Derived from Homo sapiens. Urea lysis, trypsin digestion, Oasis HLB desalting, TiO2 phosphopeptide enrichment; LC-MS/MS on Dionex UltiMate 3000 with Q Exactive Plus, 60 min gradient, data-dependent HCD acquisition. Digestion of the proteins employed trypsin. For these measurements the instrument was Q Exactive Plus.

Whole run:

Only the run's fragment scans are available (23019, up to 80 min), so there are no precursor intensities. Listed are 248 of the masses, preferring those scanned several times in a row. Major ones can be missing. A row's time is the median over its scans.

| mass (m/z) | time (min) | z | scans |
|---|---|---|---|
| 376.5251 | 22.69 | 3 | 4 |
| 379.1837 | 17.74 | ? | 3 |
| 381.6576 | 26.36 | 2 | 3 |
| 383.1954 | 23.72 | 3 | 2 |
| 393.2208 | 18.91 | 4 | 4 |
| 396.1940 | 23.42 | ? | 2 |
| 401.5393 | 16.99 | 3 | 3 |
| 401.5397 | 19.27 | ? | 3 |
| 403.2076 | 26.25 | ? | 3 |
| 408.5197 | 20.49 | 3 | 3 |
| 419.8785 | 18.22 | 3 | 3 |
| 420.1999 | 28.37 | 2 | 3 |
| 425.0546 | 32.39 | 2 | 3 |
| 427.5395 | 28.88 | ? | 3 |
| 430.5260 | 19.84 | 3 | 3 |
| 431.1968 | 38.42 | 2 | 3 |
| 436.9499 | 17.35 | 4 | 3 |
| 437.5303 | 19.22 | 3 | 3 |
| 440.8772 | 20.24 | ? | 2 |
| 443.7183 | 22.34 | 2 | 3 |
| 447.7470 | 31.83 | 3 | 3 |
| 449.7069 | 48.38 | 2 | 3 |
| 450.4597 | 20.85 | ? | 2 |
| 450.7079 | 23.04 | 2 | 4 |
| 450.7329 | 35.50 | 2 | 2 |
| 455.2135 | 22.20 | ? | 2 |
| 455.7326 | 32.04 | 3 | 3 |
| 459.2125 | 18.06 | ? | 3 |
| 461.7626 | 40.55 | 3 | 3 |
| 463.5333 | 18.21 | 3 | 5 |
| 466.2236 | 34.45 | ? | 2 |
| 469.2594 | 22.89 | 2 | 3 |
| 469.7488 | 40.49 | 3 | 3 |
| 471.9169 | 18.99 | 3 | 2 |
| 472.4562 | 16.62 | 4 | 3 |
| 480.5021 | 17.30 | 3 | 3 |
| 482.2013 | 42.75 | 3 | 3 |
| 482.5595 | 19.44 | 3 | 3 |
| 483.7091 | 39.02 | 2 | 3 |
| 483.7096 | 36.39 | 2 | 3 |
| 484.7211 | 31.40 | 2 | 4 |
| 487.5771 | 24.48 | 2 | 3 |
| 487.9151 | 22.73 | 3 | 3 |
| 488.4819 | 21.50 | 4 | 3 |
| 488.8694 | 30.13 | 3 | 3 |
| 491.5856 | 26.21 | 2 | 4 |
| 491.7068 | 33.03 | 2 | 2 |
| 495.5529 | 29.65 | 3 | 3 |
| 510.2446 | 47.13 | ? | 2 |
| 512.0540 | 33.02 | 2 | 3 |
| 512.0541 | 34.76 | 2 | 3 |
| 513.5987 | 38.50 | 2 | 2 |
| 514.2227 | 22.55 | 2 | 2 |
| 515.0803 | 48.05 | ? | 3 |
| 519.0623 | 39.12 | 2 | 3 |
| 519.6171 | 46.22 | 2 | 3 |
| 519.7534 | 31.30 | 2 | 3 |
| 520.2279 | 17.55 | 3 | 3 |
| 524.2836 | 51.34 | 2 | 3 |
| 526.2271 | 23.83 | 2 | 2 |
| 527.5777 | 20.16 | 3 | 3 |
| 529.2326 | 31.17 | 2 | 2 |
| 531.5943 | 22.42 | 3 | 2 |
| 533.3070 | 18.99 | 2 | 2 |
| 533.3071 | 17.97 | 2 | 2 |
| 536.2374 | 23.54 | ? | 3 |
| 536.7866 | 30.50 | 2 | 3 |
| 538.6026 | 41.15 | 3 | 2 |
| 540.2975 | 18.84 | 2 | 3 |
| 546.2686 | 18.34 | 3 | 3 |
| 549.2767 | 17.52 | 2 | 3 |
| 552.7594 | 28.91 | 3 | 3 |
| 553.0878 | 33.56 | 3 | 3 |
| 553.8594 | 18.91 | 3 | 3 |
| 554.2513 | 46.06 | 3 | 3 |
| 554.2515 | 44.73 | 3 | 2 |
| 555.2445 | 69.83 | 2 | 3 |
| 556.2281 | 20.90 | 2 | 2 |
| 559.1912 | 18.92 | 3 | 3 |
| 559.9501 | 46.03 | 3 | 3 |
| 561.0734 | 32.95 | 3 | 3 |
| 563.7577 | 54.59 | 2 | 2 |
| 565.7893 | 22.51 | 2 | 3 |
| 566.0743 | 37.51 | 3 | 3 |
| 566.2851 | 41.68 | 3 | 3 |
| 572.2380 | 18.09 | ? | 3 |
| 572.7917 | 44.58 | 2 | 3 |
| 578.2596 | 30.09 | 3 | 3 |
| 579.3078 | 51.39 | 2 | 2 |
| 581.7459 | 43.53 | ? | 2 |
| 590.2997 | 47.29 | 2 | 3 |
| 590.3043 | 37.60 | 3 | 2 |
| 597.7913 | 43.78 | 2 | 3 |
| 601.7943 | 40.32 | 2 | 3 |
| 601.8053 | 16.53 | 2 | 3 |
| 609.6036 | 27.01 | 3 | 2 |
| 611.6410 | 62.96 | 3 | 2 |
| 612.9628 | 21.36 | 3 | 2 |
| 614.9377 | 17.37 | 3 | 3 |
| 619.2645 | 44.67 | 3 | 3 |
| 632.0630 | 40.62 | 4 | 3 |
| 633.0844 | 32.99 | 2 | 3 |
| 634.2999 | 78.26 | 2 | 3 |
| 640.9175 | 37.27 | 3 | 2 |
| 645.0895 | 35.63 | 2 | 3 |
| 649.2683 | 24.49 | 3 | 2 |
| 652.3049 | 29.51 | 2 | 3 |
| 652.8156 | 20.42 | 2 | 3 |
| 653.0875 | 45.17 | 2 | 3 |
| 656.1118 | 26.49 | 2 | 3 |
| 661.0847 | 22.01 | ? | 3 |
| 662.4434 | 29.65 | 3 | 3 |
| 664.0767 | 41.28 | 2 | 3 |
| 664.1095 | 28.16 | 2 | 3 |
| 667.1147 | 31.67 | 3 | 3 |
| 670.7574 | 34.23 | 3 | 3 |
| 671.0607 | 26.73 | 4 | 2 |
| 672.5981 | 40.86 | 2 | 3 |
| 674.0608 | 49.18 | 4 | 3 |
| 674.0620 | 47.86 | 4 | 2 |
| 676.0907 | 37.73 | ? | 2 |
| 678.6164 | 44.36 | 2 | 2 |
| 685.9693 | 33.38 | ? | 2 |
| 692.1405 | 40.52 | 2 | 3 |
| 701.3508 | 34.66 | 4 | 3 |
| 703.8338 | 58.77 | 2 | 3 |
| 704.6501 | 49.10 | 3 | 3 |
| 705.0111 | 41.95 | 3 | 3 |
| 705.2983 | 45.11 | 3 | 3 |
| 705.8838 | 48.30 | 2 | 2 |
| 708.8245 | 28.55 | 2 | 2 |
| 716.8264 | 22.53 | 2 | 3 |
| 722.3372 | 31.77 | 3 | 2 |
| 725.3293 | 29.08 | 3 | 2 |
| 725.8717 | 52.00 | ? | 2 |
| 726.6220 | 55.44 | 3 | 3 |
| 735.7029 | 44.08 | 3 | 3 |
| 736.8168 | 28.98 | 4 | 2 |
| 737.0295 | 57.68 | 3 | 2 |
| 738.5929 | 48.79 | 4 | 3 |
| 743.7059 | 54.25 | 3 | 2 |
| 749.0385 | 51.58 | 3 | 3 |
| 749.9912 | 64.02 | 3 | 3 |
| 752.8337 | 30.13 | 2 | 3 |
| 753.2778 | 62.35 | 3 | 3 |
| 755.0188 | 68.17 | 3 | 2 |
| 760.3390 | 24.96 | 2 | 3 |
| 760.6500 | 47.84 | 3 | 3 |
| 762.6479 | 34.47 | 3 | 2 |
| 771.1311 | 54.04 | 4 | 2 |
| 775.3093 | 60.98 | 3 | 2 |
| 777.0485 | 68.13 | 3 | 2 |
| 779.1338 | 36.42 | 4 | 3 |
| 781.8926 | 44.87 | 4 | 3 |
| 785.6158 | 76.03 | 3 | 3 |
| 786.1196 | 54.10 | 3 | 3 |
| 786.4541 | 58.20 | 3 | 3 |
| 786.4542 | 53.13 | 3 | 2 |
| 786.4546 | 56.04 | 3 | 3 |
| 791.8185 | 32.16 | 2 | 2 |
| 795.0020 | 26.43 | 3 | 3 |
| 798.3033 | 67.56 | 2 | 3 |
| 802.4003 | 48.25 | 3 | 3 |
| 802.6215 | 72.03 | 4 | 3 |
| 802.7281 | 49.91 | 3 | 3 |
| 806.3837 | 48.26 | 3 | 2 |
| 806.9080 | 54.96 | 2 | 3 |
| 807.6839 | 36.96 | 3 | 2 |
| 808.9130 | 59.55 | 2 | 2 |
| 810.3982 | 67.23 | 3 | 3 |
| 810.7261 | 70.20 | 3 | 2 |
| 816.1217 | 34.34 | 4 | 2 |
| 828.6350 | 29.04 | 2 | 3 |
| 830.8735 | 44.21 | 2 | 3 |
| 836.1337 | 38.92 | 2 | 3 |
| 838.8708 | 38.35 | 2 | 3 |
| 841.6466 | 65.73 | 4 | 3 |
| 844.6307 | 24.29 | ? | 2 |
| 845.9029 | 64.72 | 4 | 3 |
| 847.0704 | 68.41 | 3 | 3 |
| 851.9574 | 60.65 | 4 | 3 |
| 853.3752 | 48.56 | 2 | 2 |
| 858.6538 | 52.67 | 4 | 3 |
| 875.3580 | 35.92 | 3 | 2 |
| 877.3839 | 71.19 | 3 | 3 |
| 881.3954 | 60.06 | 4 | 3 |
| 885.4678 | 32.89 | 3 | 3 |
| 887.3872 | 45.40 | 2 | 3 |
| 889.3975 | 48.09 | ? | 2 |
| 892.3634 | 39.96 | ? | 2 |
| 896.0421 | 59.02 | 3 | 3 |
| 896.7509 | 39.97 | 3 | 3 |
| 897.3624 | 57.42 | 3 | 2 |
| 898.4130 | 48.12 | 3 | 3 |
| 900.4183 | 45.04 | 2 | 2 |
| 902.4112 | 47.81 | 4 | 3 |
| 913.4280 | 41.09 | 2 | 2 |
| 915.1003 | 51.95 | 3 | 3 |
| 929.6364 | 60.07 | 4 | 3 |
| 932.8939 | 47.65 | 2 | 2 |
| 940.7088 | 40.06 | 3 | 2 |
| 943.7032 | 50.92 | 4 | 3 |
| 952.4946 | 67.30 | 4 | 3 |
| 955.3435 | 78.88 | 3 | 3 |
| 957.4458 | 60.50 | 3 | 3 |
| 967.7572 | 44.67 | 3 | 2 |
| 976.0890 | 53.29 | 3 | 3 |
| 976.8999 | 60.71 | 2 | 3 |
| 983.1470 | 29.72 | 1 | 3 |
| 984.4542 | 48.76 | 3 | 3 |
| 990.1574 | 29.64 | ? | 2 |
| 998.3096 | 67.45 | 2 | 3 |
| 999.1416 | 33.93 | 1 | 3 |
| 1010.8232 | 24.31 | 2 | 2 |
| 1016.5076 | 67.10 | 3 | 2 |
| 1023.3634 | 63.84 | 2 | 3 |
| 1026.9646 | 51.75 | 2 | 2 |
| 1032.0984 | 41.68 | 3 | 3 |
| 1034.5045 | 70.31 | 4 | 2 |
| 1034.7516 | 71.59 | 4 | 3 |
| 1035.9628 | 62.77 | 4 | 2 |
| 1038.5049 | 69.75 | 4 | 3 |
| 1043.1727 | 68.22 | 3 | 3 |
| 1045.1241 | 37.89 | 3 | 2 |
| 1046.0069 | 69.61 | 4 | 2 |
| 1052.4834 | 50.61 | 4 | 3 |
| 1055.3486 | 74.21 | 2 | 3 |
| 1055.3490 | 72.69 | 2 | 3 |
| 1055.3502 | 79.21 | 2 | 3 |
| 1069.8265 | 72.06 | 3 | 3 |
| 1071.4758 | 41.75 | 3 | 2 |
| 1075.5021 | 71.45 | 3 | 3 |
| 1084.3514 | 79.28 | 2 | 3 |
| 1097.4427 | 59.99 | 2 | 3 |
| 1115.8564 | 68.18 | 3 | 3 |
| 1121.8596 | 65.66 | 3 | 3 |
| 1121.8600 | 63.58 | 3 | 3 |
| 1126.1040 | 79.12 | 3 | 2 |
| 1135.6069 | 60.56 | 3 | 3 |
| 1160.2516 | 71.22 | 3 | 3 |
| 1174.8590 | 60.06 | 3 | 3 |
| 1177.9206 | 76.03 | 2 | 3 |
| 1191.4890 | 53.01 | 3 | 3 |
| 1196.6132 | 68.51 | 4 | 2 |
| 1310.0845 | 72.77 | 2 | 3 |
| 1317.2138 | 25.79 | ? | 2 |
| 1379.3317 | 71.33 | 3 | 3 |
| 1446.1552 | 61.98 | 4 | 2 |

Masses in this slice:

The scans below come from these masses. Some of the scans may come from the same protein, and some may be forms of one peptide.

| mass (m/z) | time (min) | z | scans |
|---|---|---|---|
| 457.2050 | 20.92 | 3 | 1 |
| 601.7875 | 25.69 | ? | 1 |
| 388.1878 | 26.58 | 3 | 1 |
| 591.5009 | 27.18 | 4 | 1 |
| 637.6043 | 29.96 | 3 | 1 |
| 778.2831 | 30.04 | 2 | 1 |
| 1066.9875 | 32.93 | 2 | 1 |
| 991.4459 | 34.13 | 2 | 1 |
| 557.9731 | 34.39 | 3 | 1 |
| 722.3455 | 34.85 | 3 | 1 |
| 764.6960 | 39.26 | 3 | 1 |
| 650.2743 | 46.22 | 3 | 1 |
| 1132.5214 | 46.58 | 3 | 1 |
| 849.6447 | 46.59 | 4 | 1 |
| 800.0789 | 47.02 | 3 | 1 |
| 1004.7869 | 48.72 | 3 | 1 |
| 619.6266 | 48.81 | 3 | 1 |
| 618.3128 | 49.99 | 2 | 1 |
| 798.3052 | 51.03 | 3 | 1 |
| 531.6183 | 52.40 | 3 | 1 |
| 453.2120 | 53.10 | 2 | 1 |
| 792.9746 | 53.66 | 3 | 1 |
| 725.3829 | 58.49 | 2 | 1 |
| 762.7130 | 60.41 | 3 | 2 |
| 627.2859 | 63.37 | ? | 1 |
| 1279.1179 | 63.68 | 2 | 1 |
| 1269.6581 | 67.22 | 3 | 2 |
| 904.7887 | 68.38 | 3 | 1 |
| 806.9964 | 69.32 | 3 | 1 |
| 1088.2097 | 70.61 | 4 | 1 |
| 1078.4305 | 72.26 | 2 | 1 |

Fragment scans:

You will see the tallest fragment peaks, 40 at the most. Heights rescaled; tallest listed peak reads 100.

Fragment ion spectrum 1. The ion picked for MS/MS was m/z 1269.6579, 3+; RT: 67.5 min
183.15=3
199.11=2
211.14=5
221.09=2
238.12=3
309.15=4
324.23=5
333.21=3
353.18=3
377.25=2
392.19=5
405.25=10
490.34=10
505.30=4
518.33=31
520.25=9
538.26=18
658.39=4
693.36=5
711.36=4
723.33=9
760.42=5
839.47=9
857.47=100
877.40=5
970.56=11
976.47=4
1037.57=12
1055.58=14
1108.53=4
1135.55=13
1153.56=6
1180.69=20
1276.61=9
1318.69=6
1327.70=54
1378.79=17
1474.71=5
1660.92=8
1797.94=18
Proposed peptide: AS[Phospho]PATQPPPLLPPSATGPDATVGGPAPTPLLPPSATASVK
Probability: 0.70
Could also be: ASPAT[Phospho]QPPPLLPPSATGPDATVGGPAPTPLLPPSATASVK, probability 0.20
Source protein: KH domain-containing, RNA-binding, signal transduction-associated protein 1 (KHDRBS1, Q07666)
Explained peaks for the leading candidate: 183.15: int. PL-CO, 199.11: int. PT, 211.14: int. PL, 238.12: b3-H3PO4, 309.15: b4-H3PO4, 324.23: int. PLL, 333.21: y3, 353.18: int. PPSA, 405.25: int. PPPL, 505.30: y5, 518.33: int. PPPLL, 538.26: b6-H3PO4, 760.42: y8, 839.47: y9-H2O, 857.47: y9, 970.56: y10, 1055.58: b11-H3PO4, 1135.55: b11-H2O, 1153.56: b11, 1180.69: y12, 1318.69: y29-H2O++, 1327.70: y29++, 1378.79: y14, 1660.92: y18

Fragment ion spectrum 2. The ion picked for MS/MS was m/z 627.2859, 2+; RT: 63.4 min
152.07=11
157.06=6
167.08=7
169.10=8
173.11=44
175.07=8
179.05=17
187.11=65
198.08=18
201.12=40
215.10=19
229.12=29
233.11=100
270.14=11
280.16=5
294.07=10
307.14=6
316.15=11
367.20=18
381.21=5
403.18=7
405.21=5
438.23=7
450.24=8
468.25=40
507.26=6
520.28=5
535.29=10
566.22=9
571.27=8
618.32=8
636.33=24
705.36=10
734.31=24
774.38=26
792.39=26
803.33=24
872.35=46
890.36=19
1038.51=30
Proposed peptide: TPSLS[Phospho]PASSLDV
Probability: 0.55
Could also be: T[Phospho]PSLSPASSLDV, probability 0.25; TPS[Phospho]LSPASSLDV, probability 0.10
Source protein: Echinoderm microtubule-associated protein-like 3 (EML3, Q32P44)
Explained peaks for the leading candidate: 215.10: y2-H2O, 233.11: y2, 316.15: int. SLD, 381.21: b4-H2O, 403.18: int. SSLD, 468.25: b5-H3PO4, 566.22: b5, 636.33: b7-H3PO4, 734.31: b7, 803.33: b8-H2O, 890.36: b9-H2O, 1038.51: b11-H3PO4

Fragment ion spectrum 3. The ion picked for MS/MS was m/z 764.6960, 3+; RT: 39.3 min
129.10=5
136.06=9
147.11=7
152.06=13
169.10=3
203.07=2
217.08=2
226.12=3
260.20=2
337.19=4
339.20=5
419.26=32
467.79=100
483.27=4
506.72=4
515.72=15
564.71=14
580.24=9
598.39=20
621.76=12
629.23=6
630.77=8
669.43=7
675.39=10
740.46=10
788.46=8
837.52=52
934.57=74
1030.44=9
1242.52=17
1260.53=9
Proposed peptide: KRES[Phospho]ESESDETPPAAPQLIK
Probability: 0.50
Could also be: KRESES[Phospho]ESDETPPAAPQLIK, probability 0.30; KRESESES[Phospho]DETPPAAPQLIK, probability 0.15
Source protein: H/ACA ribonucleoprotein complex subunit DKC1 (DKC1, O60832)
Explained peaks for the leading candidate: 129.10: y1-H2O, 147.11: y1, 169.10: int. PA, 203.07: int. SD, 217.08: int. ES, 226.12: int. PQ, 260.20: y2, 337.19: int. PPAA, 339.20: int. PQL, 419.26: y8++, 467.79: y9++, 483.27: b4-H3PO4, 515.72: b9-H3PO4++, 564.71: b9++, 580.24: b10-H3PO4++, 598.39: y5, 629.23: b10++, 630.77: b11-H3PO4++, 669.43: y6, 740.46: y7, 837.52: y8, 934.57: y9, 1030.44: b9-H3PO4, 1260.53: b11-H3PO4

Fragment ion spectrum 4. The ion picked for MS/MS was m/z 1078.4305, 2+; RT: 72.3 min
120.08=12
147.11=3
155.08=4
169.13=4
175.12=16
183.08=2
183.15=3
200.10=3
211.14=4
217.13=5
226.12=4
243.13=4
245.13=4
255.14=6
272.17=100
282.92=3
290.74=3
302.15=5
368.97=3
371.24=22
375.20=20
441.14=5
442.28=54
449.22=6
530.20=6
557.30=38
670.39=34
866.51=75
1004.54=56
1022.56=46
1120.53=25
Proposed peptide: AGMS[Phospho]SNQS[Phospho]ISS[Phospho]PVLDAVPR
Probability: 0.35
Could also be: AGMSS[Phospho]NQS[Phospho]ISS[Phospho]PVLDAVPR, probability 0.30; AGMS[Phospho]S[Phospho]NQSISS[Phospho]PVLDAVPR, probability 0.25
Source protein: Serine/arginine repetitive matrix protein 2 (SRRM2, Q9UQ35)
Explained peaks for the leading candidate: 175.12: y1, 255.14: y2-NH3, 272.17: y2, 371.24: y3, 442.28: y4, 530.20: b6-H3PO4, 557.30: y5, 670.39: y6, 866.51: y8, 1022.56: y10-H3PO4, 1120.53: y10

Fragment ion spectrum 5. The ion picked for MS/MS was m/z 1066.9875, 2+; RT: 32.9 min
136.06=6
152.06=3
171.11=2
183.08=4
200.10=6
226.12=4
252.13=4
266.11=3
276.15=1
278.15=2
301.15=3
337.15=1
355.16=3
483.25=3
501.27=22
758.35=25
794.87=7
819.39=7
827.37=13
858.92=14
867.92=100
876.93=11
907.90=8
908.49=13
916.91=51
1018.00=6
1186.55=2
Proposed peptide: AQTPPGPSLSGSKS[Phospho]PC[Carbamidomethyl]PQEK
Probability: 0.80
Source protein: Serine/arginine repetitive matrix protein 2 (SRRM2, Q9UQ35), if the peptide is right
Explained peaks: 183.08: b2-NH3, 200.10: b2, 226.12: int. PQ, 252.13: int. PPG, 276.15: y2, 301.15: b3, 337.15: int. PQE-H2O, 355.16: int. PQE, 483.25: y4-H2O, 501.27: y4, 758.35: y6, 819.39: y16-H3PO4++, 827.37: y7-H3PO4, 867.92: y17-H3PO4++, 907.90: y17-H2O++, 916.91: y17++, 1018.00: p-H3PO4++, 1186.55: y11-H3PO4

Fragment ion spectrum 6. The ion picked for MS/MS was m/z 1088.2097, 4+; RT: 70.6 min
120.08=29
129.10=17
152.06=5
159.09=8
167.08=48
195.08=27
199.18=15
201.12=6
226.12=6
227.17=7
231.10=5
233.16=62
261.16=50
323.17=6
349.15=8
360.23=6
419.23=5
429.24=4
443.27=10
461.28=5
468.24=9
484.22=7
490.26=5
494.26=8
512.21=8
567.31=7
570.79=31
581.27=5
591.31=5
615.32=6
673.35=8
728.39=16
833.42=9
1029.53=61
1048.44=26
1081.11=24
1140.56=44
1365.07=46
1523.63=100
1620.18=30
Proposed peptide: FIVTLDGVPS[Phospho]PPGYMS[Phospho]DQEEDMC[Carbamidomethyl]FEGMKPVNQTAASNK
Probability: 0.80
Could also be: FIVTLDGVPS[Phospho]PPGY[Phospho]MSDQEEDMC[Carbamidomethyl]FEGMKPVNQTAASNK, probability 0.05
Source protein: Zinc finger CCCH domain-containing protein 14 (ZC3H14, Q6PJT7)
Explained peaks for the leading candidate: 120.08: imm F, 129.10: y1-H2O, 201.12: int. VT, 233.16: a2, 261.16: b2, 360.23: b3, 419.23: y4, 429.24: int. VTLD, 443.27: b4-H2O, 461.28: b4, 490.26: y5, 591.31: y6, 673.35: y13++, 728.39: b7-H2O, 833.42: y8, 1029.53: y10, 1081.11: y28+++, 1365.07: y24-H3PO4++, 1523.63: y27-H3PO4++

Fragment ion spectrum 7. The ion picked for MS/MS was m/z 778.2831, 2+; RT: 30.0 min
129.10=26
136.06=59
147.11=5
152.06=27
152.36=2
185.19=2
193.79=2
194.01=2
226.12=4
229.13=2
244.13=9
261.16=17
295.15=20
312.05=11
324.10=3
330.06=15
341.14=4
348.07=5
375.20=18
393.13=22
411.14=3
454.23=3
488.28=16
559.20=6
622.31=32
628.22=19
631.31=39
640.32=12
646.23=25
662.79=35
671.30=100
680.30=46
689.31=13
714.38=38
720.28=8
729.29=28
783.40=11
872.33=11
Proposed peptide: S[Phospho]RS[Phospho]PSS[Phospho]PELNNK
Probability: 0.75
Could also be: S[Phospho]RSPS[Phospho]S[Phospho]PELNNK, probability 0.15; SRS[Phospho]PS[Phospho]S[Phospho]PELNNK, probability 0.05
Source protein: Serine/arginine repetitive matrix protein 2 (SRRM2, Q9UQ35)
Explained peaks for the leading candidate: 129.10: y1-H2O, 147.11: y1, 244.13: y2-NH3, 261.16: y2, 324.10: b2, 375.20: y3, 393.13: b3-H3PO4, 454.23: int. PELN, 488.28: y4, 714.38: y6, 729.29: p-H3PO4++, 783.40: y7-H3PO4

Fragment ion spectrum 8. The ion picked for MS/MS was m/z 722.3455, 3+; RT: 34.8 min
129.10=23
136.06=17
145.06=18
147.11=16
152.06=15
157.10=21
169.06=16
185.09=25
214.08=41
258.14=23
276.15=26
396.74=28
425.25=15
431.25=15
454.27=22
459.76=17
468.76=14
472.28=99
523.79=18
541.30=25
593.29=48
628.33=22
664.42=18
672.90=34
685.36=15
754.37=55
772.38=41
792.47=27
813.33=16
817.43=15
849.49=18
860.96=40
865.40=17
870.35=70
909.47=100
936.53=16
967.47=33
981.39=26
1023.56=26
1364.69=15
Proposed peptide: GSSPSIRPIQGSQGSSS[Phospho]PVEK
Probability: 0.95
Source protein: Ubiquitin carboxyl-terminal hydrolase BAP1 (BAP1, Q92560)
Explained peaks: 129.10: y1-H2O, 145.06: b2, 147.11: y1, 157.10: int. SP-CO, 185.09: int. SP, 214.08: b3-H2O, 258.14: y2-H2O, 276.15: y2, 454.27: int. PSIR, 472.28: y4, 541.30: y5-H3PO4, 628.33: y6-H3PO4, 664.42: int. PSIRPI, 685.36: b7, 772.38: y8-H3PO4, 813.33: y7, 870.35: y8, 967.47: y18++, 981.39: y9-NH3, 1023.56: b10

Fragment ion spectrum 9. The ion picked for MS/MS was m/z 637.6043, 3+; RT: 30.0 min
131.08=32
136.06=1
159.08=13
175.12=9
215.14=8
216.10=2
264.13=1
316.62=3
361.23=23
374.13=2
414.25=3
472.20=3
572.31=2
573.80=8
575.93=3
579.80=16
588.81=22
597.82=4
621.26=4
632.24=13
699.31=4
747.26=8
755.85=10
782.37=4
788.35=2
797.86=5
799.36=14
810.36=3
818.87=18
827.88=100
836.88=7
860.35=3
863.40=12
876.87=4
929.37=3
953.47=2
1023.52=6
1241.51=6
Proposed peptide: SAGSLRPSQS[Phospho]LDC[Carbamidomethyl]C[Carbamidomethyl]HR
Probability: 0.70
Could also be: SAGSLRPS[Phospho]QSLDC[Carbamidomethyl]C[Carbamidomethyl]HR, probability 0.30
Source protein: DENN domain-containing protein 1C (DENND1C, Q8IV53)
Explained peaks for the leading candidate: 131.08: a2, 159.08: b2, 175.12: y1, 216.10: b3, 316.62: y4++, 374.13: y5++, 414.25: int. GSLR, 472.20: y3, 572.31: b6, 621.26: y10-H3PO4++, 632.24: y4, 699.31: y11-H3PO4++, 747.26: y5, 755.85: y12-H3PO4++, 799.36: y13-H3PO4++, 827.88: y14-H3PO4++, 860.35: y6, 863.40: y15-H3PO4++, 876.87: y14++, 929.37: y7-H3PO4, 953.47: b10-H3PO4, 1241.51: y10-H3PO4

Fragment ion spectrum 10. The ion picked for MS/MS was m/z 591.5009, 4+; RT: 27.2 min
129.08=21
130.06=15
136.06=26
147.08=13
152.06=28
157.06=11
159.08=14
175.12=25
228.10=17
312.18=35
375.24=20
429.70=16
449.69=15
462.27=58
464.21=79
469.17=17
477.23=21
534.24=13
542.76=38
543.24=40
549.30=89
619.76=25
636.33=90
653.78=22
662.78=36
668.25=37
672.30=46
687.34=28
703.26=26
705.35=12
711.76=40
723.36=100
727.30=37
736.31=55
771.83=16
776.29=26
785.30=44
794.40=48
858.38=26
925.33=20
Proposed peptide: N[Deamidated]RHSPDHPGMGS[Phospho]SQASSSSSLR
Probability: 0.60
Could also be: NRHSPDHPGMGS[Phospho]SQ[Deamidated]ASSSSSLR, probability 0.30
Source protein: Mediator of RNA polymerase II transcription subunit 19 (MED19, A0JLT2)
Explained peaks for the leading candidate: 175.12: y1, 375.24: y3, 462.27: y4, 549.30: y5, 636.33: y6, 705.35: y7-H2O, 723.36: y7, 736.31: b14-H3PO4++, 771.83: b15-H3PO4++, 776.29: b14-H2O++, 785.30: b14++, 794.40: y8

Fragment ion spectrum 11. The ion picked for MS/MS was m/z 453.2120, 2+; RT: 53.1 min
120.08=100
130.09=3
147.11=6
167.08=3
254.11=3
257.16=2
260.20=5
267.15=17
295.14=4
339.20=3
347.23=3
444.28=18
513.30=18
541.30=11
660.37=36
Proposed peptide: FFS[Phospho]PSLK
Probability: 0.99
Source protein: Uncharacterized protein KIAA0930 (KIAA0930, Q6ICG6)
Explained peaks: 120.08: imm F, 130.09: y1-NH3, 147.11: y1, 257.16: y5-H3PO4++, 260.20: y2, 267.15: a2, 295.14: b2, 347.23: y3, 444.28: y4, 513.30: y5-H3PO4, 660.37: y6-H3PO4

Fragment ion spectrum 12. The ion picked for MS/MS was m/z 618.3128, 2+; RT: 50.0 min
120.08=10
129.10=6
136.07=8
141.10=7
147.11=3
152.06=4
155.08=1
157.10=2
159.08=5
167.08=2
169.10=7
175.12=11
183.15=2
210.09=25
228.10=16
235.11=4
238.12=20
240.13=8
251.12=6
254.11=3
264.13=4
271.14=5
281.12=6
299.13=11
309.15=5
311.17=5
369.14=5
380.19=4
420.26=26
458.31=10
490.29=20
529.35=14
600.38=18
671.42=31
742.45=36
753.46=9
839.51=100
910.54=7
Proposed peptide: ASS[Phospho]APAAAAGLLR
Probability: 0.98
Source protein: Mitogen-activated protein kinase kinase kinase 1 (MAP3K1, Q13233)
Explained peaks: 141.10: int. AP-CO, 159.08: b2, 169.10: int. AP, 175.12: y1, 228.10: b3-H3PO4, 240.13: int. APA, 271.14: int. AAAG, 299.13: b4-H3PO4, 311.17: int. APAA, 420.26: y9++, 458.31: y4, 490.29: y11-H3PO4++, 529.35: y5, 600.38: y6, 671.42: y7, 742.45: y8, 839.51: y9, 910.54: y10

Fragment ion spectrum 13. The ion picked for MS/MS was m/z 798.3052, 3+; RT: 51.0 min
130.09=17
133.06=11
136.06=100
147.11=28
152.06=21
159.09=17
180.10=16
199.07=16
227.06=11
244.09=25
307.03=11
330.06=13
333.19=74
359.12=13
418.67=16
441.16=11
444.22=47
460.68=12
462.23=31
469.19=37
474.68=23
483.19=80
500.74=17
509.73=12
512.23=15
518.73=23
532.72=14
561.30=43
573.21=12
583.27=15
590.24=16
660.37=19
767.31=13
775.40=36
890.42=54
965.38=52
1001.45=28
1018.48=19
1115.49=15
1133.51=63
Proposed peptide: LM[Oxidation]HNAS[Phospho]DS[Phospho]EVDQDDVVEWK
Probability: 0.99
Source protein: Activity-dependent neuroprotector homeobox protein (ADNP, Q9H2P0)
Explained peaks: 130.09: y1-NH3, 147.11: y1, 159.09: imm W, 244.09: int. DQ, 333.19: y2, 359.12: int. DQD, 444.22: y3-H2O, 462.23: y3, 500.74: y8-H2O++, 512.23: b4, 561.30: y4, 583.27: b5, 660.37: y5, 767.31: b7-H3PO4, 775.40: y6, 890.42: y7, 1001.45: y8-NH3, 1018.48: y8, 1115.49: y9-H2O, 1133.51: y9

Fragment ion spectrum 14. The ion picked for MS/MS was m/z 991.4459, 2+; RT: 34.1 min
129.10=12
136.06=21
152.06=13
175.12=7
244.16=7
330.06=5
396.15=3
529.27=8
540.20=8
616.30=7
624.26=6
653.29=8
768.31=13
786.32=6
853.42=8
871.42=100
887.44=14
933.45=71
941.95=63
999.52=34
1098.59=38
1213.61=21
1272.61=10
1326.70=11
Proposed peptide: S[Phospho]GSSQELDVKPSASPQER
Probability: 0.40
Could also be: SGSS[Phospho]QELDVKPSASPQER, probability 0.25; SGS[Phospho]SQELDVKPSASPQER, probability 0.20
Source protein: Serine/arginine repetitive matrix protein 2 (SRRM2, Q9UQ35)
Explained peaks for the leading candidate: 175.12: y1, 529.27: y4, 616.30: y5, 786.32: b8-H3PO4, 853.42: y8-H2O, 871.42: y8, 999.52: y9, 1098.59: y10, 1213.61: y11, 1326.70: y12

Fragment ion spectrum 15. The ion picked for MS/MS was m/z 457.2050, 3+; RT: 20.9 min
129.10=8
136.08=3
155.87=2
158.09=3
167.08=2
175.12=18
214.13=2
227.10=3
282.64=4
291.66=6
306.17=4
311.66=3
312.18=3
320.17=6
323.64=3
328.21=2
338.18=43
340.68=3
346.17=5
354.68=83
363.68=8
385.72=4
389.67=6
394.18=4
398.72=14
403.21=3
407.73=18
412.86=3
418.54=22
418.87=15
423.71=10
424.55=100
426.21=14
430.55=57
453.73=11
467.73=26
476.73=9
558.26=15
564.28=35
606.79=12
Proposed peptide: RGPDRGS[Phospho]PEYR
Probability: 0.99
Source protein: CCAAT/enhancer-binding protein delta (CEBPD, P49716)
Explained peaks: 136.08: imm Y, 158.09: y1-NH3, 175.12: y1, 214.13: b2, 227.10: int. PE, 282.64: y4++, 291.66: b5++, 311.66: b6-NH3++, 320.17: b6++, 338.18: y2, 354.68: b7-H3PO4++, 403.21: b8-H3PO4++, 423.71: y7-H3PO4++, 424.55: p-H3PO4+++, 426.21: b4, 467.73: b9-H3PO4++, 558.26: y10-H3PO4++, 564.28: y4

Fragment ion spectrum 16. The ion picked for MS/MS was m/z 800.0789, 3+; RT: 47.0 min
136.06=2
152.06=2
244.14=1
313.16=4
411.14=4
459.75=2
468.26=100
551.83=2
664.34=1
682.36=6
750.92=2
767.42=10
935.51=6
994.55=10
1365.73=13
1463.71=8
Proposed peptide: SRS[Phospho]PLLVTVVESDPRPQGQPR
Probability: 0.60
Source protein: Protein TASOR 2 (TASOR2, Q5VWN6), if the peptide is right
Explained peaks: 244.14: b2, 313.16: b3-H3PO4, 411.14: b3, 459.75: y8-NH3++, 468.26: y8++, 682.36: y6, 767.42: p-H3PO4+++, 935.51: y8, 994.55: y18++, 1365.73: b13-H3PO4, 1463.71: b13

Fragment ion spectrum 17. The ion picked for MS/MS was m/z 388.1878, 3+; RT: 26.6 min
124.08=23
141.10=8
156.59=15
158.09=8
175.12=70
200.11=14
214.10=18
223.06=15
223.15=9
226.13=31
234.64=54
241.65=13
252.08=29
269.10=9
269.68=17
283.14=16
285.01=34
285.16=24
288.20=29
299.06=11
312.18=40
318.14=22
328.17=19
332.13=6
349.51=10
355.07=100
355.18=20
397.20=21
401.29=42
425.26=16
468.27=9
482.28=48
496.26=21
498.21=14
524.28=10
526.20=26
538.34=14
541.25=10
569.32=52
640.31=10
Proposed peptide: SGKS[Phospho]GPTRHR
Probability: 0.25
Could also be: S[Phospho]GKSGPTRHR, probability 0.15
Source protein: Ankyrin repeat domain-containing protein 6 (ANKRD6, Q9Y2G4), if the peptide is right
Explained peaks for the leading candidate: 156.59: y2++, 158.09: y1-NH3, 175.12: y1, 285.16: y4++, 312.18: y2

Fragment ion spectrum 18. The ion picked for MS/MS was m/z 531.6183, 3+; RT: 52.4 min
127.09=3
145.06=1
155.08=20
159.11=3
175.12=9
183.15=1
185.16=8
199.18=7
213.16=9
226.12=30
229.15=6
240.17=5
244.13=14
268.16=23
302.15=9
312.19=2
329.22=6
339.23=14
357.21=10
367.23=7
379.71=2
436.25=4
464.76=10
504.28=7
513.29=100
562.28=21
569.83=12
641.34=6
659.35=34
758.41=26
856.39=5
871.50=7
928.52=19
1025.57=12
Proposed peptide: no peptide assigned

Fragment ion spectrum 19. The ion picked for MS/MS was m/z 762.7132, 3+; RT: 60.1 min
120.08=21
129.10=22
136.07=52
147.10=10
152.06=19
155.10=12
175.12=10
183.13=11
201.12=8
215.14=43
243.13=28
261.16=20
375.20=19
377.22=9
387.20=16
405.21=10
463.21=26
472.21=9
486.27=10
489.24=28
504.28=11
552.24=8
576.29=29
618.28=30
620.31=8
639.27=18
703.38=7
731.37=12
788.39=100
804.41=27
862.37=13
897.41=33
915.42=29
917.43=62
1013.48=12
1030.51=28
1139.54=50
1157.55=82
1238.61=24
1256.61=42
Proposed peptide: no confident match

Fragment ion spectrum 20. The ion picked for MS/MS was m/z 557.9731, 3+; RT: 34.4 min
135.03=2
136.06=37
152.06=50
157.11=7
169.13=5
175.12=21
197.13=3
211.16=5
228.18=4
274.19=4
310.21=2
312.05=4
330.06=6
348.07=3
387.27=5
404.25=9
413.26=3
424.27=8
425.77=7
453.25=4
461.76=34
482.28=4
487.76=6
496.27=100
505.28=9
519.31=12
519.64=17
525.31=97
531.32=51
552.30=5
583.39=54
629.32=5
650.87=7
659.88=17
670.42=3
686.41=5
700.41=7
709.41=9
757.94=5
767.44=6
Proposed peptide: RVPAVQRDS[Phospho]PVIVR
Probability: 0.99
Source protein: Protein capicua homolog (CIC, Q96RK0)
Explained peaks: 157.11: y1-H2O, 169.13: int. VP-CO, 175.12: y1, 197.13: int. VP, 228.18: a2, 274.19: y2, 310.21: int. PVI, 387.27: y3, 404.25: b7++, 424.27: b4, 453.25: b8-NH3++, 461.76: b8++, 496.27: b9-H3PO4++, 525.31: p-H3PO4+++, 552.30: p-NH3+++, 583.39: y5, 650.87: b12-H3PO4++, 659.88: y12-H3PO4++, 700.41: b13-H3PO4++, 709.41: y13-H3PO4++, 767.44: y7-H3PO4

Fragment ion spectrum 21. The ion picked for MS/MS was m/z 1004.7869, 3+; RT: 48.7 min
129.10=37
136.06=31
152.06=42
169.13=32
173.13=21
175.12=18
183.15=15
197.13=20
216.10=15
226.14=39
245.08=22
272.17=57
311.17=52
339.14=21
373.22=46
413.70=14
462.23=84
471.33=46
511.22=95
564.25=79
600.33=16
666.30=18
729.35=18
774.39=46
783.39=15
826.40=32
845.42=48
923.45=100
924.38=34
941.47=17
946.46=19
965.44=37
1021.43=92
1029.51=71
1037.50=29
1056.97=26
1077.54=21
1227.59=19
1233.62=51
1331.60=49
Proposed peptide: HGGSPQPLATT[Phospho]PLSQEPVNPPSEAS[Phospho]PTR
Probability: 0.60
Could also be: HGGSPQPLATTPLS[Phospho]QEPVNPPSEAS[Phospho]PTR, probability 0.15; HGGSPQPLATT[Phospho]PLSQEPVNPPS[Phospho]EASPTR, probability 0.10
Source protein: Serine/arginine repetitive matrix protein 2 (SRRM2, Q9UQ35)
Explained peaks for the leading candidate: 169.13: int. PV-CO, 175.12: y1, 197.13: int. PV, 216.10: int. SQ, 311.17: int. PVN, 339.14: b4, 373.22: y3, 413.70: y8-H3PO4++, 462.23: y9-H3PO4++, 511.22: y9++, 564.25: b6, 666.30: y12++, 729.35: y7-H3PO4, 774.39: b8, 826.40: y8-H3PO4, 845.42: b9, 923.45: y9-H3PO4, 924.38: y8, 946.46: b10, 1021.43: y9, 1029.51: b11-H3PO4, 1037.50: y10-H3PO4, 1233.62: y12-H3PO4, 1331.60: y12

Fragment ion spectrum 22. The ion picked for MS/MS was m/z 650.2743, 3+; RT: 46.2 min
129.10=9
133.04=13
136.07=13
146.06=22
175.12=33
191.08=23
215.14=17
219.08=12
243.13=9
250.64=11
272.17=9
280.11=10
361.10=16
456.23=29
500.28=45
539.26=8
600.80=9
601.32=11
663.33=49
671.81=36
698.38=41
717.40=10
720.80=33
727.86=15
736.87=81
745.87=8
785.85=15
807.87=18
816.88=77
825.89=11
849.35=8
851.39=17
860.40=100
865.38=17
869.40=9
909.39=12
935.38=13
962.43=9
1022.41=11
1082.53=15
Proposed peptide: MSC[Carbamidomethyl]FSRPSMS[Phospho]PTPLDR
Probability: 0.95
Source protein: Serine/arginine repetitive matrix protein 2 (SRRM2, Q9UQ35)
Explained peaks: 133.04: imm C(cam), 175.12: y1, 191.08: a2, 219.08: b2, 250.64: y4++, 361.10: b3-H2O, 500.28: y4, 601.32: y5, 663.33: y12-H3PO4++, 698.38: y6, 736.87: y13-H3PO4++, 785.85: y13++, 816.88: y14-H3PO4++, 849.35: b7-NH3, 860.40: y15-H3PO4++, 865.38: y7, 909.39: y15++, 935.38: b8-H2O, 1082.53: y10-H3PO4

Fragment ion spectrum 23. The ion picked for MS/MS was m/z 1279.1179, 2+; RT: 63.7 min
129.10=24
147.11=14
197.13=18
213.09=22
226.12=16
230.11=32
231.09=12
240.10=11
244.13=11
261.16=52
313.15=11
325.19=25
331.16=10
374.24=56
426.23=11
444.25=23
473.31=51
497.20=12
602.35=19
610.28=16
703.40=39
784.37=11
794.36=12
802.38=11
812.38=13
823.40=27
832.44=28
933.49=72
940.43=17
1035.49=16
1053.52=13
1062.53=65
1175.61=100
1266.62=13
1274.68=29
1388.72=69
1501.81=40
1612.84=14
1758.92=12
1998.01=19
Proposed peptide: LTQTSS[Phospho]TEQLNVLETETEVLNK
Probability: 0.45
Could also be: LTQTS[Phospho]STEQLNVLETETEVLNK, probability 0.40; LTQTSST[Phospho]EQLNVLETETEVLNK, probability 0.10
Source protein: WD repeat-containing protein 44 (WDR44, Q5JSH3)
Explained peaks for the leading candidate: 129.10: y1-H2O, 147.11: y1, 197.13: b2-H2O, 230.11: int. TQ, 244.13: y2-NH3, 261.16: y2, 313.15: int. TQT-H2O, 325.19: b3-H2O, 331.16: int. TQT, 374.24: y3, 426.23: b4-H2O, 444.25: b4, 473.31: y4, 602.35: y5, 703.40: y6, 832.44: y7, 933.49: y8, 1062.53: y9, 1175.61: y10, 1274.68: y11, 1388.72: y12, 1501.81: y13, 1612.84: y14-NH3, 1758.92: y15

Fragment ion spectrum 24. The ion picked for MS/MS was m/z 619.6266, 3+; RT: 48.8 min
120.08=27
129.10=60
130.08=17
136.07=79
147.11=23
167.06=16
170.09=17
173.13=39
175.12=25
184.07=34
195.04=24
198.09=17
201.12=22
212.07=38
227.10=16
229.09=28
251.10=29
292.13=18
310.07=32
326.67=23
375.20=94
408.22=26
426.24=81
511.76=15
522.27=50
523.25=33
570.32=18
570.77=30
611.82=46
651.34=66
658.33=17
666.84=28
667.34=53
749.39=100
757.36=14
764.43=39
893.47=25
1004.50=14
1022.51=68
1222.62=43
Proposed peptide: NNDYQSIEELKDNFK
Probability: 0.99
Source protein: Bromodomain-containing protein 7 (BRD7, Q9NPI1)
Explained peaks: 120.08: imm F, 129.10: y1-H2O, 136.07: imm Y, 147.11: y1, 173.13: int. SI-CO, 201.12: int. SI, 212.07: b2-NH3, 229.09: b2, 292.13: int. YQ, 408.22: y3, 511.76: y8++, 523.25: y4, 611.82: y10++, 651.34: y5, 666.84: y11-H2O++, 667.34: y11-NH3++, 764.43: y6, 893.47: y7, 1004.50: y8-H2O, 1022.51: y8, 1222.62: y10

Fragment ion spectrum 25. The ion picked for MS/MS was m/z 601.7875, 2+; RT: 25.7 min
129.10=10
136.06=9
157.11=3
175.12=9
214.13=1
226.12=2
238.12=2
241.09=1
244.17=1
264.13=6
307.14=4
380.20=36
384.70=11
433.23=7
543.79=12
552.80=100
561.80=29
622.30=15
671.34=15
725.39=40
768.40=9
Proposed peptide: RGPS[Phospho]PPASPTR
Probability: 0.90
Source protein: Serine/threonine-protein kinase N3 (PKN3, Q6P5Z2)
Explained peaks: 157.11: y1-H2O, 175.12: y1, 214.13: b2, 380.20: b4-H3PO4, 552.80: p-H3PO4++, 725.39: y7

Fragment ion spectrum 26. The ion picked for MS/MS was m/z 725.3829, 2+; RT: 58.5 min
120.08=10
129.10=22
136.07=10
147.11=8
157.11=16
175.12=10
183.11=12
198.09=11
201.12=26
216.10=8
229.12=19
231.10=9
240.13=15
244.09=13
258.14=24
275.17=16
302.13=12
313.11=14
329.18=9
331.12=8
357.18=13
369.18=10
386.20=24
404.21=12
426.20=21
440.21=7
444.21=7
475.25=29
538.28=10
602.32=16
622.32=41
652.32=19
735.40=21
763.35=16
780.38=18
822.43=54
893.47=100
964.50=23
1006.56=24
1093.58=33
Proposed peptide: LDQSLASLFAEQK
Probability: 0.99
Source protein: Myb-binding protein 1A (MYBBP1A, Q9BQG0)
Explained peaks: 120.08: imm F, 129.10: y1-H2O, 147.11: y1, 198.09: int. QS-H2O, 201.12: a2, 216.10: int. QS, 229.12: b2, 244.09: int. DQ, 258.14: y2-NH3, 275.17: y2, 313.11: int. DQS-H2O, 329.18: a3, 331.12: int. DQS, 357.18: b3, 386.20: y3-H2O, 404.21: y3, 426.20: b4-H2O, 444.21: b4, 475.25: y4, 602.32: y11-H2O++, 622.32: y5, 735.40: y6, 822.43: y7, 893.47: y8, 1006.56: y9, 1093.58: y10

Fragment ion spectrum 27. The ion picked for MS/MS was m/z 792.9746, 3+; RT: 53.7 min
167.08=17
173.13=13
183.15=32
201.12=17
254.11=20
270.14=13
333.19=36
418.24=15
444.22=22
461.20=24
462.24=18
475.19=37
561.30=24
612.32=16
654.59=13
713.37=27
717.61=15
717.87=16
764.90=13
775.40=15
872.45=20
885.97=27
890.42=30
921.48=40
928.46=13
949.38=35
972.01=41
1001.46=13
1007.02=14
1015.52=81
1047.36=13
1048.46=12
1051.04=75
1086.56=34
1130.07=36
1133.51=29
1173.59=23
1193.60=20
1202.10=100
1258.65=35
Against scan 13, this peptide measures about 15.99 Da lighter. Recurring here: scan 13's y2, y3, y4, y6, y7 and y9.
Proposed peptide: LMHNAS[Phospho]DS[Phospho]EVDQDDVVEWK
Probability: 0.90
Source protein: Activity-dependent neuroprotector homeobox protein (ADNP, Q9H2P0)
Explained peaks: 333.19: y2, 444.22: y3-H2O, 462.24: y3, 561.30: y4, 775.40: y6, 890.42: y7, 949.38: y16-H3PO4++, 1001.46: y8-NH3, 1047.36: b9-H3PO4, 1133.51: y9

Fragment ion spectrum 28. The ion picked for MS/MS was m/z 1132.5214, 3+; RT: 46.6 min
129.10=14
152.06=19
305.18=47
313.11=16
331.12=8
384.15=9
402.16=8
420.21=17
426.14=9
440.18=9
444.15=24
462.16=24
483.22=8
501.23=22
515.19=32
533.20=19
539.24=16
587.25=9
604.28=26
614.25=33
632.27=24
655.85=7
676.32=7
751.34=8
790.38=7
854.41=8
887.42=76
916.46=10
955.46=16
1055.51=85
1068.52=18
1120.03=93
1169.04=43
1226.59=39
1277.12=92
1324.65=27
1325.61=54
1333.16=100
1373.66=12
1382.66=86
Proposed peptide: MGGTDAVITNVSGSVSSAGRPASAS[Phospho]PAPNANADGTK
Probability: 0.60
Could also be: MGGTDAVITNVSGSVSSAGRPAS[Phospho]ASPAPNANADGTK, probability 0.10; MGGTDAVITNVSGSVS[Phospho]SAGRPASASPAPNANADGTK, probability 0.05; MGGTDAVITNVSGSVSS[Phospho]AGRPASASPAPNANADGTK, probability 0.05
Source protein: BCL-6 corepressor (BCOR, Q6W2J9)
Explained peaks for the leading candidate: 129.10: y1-H2O, 305.18: y3, 331.12: int. GGTD, 420.21: y4, 444.15: b5-H2O, 462.16: b5, 515.19: b6-H2O, 533.20: b6, 604.28: a7, 614.25: b7-H2O, 632.27: b7, 676.32: y7, 790.38: y8, 887.42: y9, 1055.51: y11, 1120.03: y25-H3PO4++, 1169.04: y25++, 1226.59: y27-H3PO4++, 1277.12: y28-H3PO4++, 1373.66: y29-H2O++, 1382.66: y29++

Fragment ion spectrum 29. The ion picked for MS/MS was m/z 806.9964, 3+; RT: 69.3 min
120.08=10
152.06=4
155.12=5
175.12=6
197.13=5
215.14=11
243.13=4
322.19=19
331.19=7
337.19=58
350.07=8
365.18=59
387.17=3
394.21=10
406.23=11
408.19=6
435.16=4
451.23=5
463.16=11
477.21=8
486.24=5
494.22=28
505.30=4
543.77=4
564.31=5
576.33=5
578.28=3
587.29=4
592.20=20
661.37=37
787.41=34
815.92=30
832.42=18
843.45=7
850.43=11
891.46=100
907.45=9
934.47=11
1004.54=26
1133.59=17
Proposed peptide: ELS[Phospho]NS[Phospho]PLRENSFGS[Phospho]PLEFR
Probability: 0.95
Source protein: Serine/arginine repetitive matrix protein 2 (SRRM2, Q9UQ35)
Explained peaks: 120.08: imm F, 175.12: y1, 215.14: a2, 243.13: b2, 322.19: y2, 331.19: y5++, 394.21: y7-H3PO4++, 435.16: int. GS[Phospho]PL, 451.23: y3, 564.31: y4, 661.37: y5, 787.41: y7-H3PO4, 815.92: y14-H3PO4++, 934.47: y8-H3PO4

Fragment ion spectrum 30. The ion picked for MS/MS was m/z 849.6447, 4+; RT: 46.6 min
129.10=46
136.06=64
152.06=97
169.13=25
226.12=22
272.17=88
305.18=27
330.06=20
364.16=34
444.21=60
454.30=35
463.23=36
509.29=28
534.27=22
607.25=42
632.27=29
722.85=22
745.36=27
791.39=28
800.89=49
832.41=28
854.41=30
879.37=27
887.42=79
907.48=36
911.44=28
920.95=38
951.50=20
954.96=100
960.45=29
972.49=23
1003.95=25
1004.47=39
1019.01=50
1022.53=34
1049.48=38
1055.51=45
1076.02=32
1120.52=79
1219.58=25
Proposed peptide: MGGTDAVITNVSGSVSSAGRPASAS[Phospho]PAPNANADGTK
Probability: 0.65
Could also be: MGGTDAVITNVSGSVSSAGRPAS[Phospho]ASPAPNANADGTK, probability 0.20
Source protein: BCL-6 corepressor (BCOR, Q6W2J9)
Explained peaks for the leading candidate: 129.10: y1-H2O, 305.18: y3, 444.21: y9++, 632.27: b7, 745.36: b8, 832.41: y18-H3PO4++, 887.42: y9, 911.44: y20-H3PO4++, 954.96: y21-H3PO4++, 960.45: b10, 1003.95: y21++, 1055.51: y11

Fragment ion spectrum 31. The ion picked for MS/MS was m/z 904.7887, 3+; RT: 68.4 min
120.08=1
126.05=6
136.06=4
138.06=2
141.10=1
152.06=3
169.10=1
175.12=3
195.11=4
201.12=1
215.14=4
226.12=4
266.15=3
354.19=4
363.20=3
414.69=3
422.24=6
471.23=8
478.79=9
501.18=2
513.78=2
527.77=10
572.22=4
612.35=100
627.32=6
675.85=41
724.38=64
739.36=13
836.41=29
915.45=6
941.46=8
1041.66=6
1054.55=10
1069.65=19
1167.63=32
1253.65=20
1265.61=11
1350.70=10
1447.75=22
Proposed peptide: S[Phospho]RQPS[Phospho]PLLLLPPPAGLTSDPGPSVR
Probability: 0.90
Source protein: Protein capicua homolog (CIC, Q96RK0)
Explained peaks: 141.10: int. PA-CO, 169.10: int. PA, 175.12: y1, 195.11: int. PP, 215.14: int. LT, 226.12: int. QP, 266.15: int. PPA, 354.19: b3-H3PO4, 363.20: int. PPPA, 414.69: b7-H3PO4++, 471.23: b8-H3PO4++, 527.77: b9-H3PO4++, 612.35: y6, 627.32: y13++, 675.85: y14++, 724.38: y15++, 915.45: y9, 941.46: b8-H3PO4, 1054.55: b9-H3PO4, 1167.63: b10-H3PO4, 1253.65: y13, 1265.61: b10, 1350.70: y14, 1447.75: y15

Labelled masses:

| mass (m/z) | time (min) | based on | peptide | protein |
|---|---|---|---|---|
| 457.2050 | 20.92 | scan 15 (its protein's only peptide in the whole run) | RGPDRGS[Phospho]PEYR | CEBPD (rests on one peptide) |
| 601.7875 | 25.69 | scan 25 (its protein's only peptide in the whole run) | RGPS[Phospho]PPASPTR | PKN3 (rests on one peptide) |
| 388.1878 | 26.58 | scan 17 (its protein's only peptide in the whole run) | SGKS[Phospho]GPTRHR (only a guess) | ANKRD6, if the peptide is right (rests on one peptide) |
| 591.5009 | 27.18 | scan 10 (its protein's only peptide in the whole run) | N[Deamidated]RHSPDHPGMGS[Phospho]SQASSSSSLR (uncertain) | MED19 (rests on one peptide) |
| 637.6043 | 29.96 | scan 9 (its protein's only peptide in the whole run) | SAGSLRPSQS[Phospho]LDC[Carbamidomethyl]C[Carbamidomethyl]HR (site uncertain) | DENND1C (rests on one peptide) |
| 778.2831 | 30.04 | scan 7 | S[Phospho]RS[Phospho]PSS[Phospho]PELNNK (site uncertain) | SRRM2 |
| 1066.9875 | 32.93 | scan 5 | AQTPPGPSLSGSKS[Phospho]PC[Carbamidomethyl]PQEK (uncertain) | SRRM2, if the peptide is right |
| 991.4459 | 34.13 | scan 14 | S[Phospho]GSSQELDVKPSASPQER (site uncertain) | SRRM2 |
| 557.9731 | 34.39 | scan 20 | RVPAVQRDS[Phospho]PVIVR | CIC |
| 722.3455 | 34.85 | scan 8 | GSSPSIRPIQGSQGSSS[Phospho]PVEK | BAP1 |
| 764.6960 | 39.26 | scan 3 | KRES[Phospho]ESESDETPPAAPQLIK (site uncertain) | DKC1 |
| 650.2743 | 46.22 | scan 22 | MSC[Carbamidomethyl]FSRPSMS[Phospho]PTPLDR | SRRM2 |
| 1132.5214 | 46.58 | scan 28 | MGGTDAVITNVSGSVSSAGRPASAS[Phospho]PAPNANADGTK (site uncertain) | BCOR |
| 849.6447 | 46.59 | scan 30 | MGGTDAVITNVSGSVSSAGRPASAS[Phospho]PAPNANADGTK (site uncertain) | BCOR |
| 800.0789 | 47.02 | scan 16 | SRS[Phospho]PLLVTVVESDPRPQGQPR (uncertain) | TASOR2, if the peptide is right |
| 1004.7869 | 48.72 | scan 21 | HGGSPQPLATT[Phospho]PLSQEPVNPPSEAS[Phospho]PTR (site uncertain) | SRRM2 |
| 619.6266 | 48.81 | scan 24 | NNDYQSIEELKDNFK | BRD7 |
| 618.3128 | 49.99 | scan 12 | ASS[Phospho]APAAAAGLLR | MAP3K1 |
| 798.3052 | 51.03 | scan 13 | LM[Oxidation]HNAS[Phospho]DS[Phospho]EVDQDDVVEWK | ADNP |
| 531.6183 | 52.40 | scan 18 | not assigned | - |
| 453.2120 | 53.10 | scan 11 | FFS[Phospho]PSLK | KIAA0930 |
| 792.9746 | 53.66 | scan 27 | LMHNAS[Phospho]DS[Phospho]EVDQDDVVEWK | ADNP |
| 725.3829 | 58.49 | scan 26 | LDQSLASLFAEQK | MYBBP1A |
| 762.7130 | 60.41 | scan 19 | not assigned | - |
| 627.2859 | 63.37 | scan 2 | TPSLS[Phospho]PASSLDV (site uncertain) | EML3 |
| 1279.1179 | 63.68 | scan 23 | LTQTSS[Phospho]TEQLNVLETETEVLNK (site uncertain) | WDR44 |
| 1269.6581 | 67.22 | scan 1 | AS[Phospho]PATQPPPLLPPSATGPDATVGGPAPTPLLPPSATASVK (site uncertain) | KHDRBS1 |
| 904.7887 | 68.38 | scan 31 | S[Phospho]RQPS[Phospho]PLLLLPPPAGLTSDPGPSVR | CIC |
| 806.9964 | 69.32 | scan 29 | ELS[Phospho]NS[Phospho]PLRENSFGS[Phospho]PLEFR | SRRM2 |
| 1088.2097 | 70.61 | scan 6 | FIVTLDGVPS[Phospho]PPGYMS[Phospho]DQEEDMC[Carbamidomethyl]FEGMKPVNQTAASNK (site uncertain) | ZC3H14 |
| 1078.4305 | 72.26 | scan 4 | AGMS[Phospho]SNQS[Phospho]ISS[Phospho]PVLDAVPR (site uncertain) | SRRM2 |

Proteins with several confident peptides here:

- Scans 4, 7, 14, 21, 22 and 29: 6 peptides of Serine/arginine repetitive matrix protein 2 (SRRM2, Q9UQ35). These scans cover residues 374-401, 1316-1334, 1394-1412, 1497-1508, 1539-1556 and 2114-2129 of its 2752 residues. Scan 5 may belong here too.
- Scans 20 and 31: 2 peptides of Protein capicua homolog (CIC, Q96RK0). These scans cover residues 776-814 of its 2517 residues.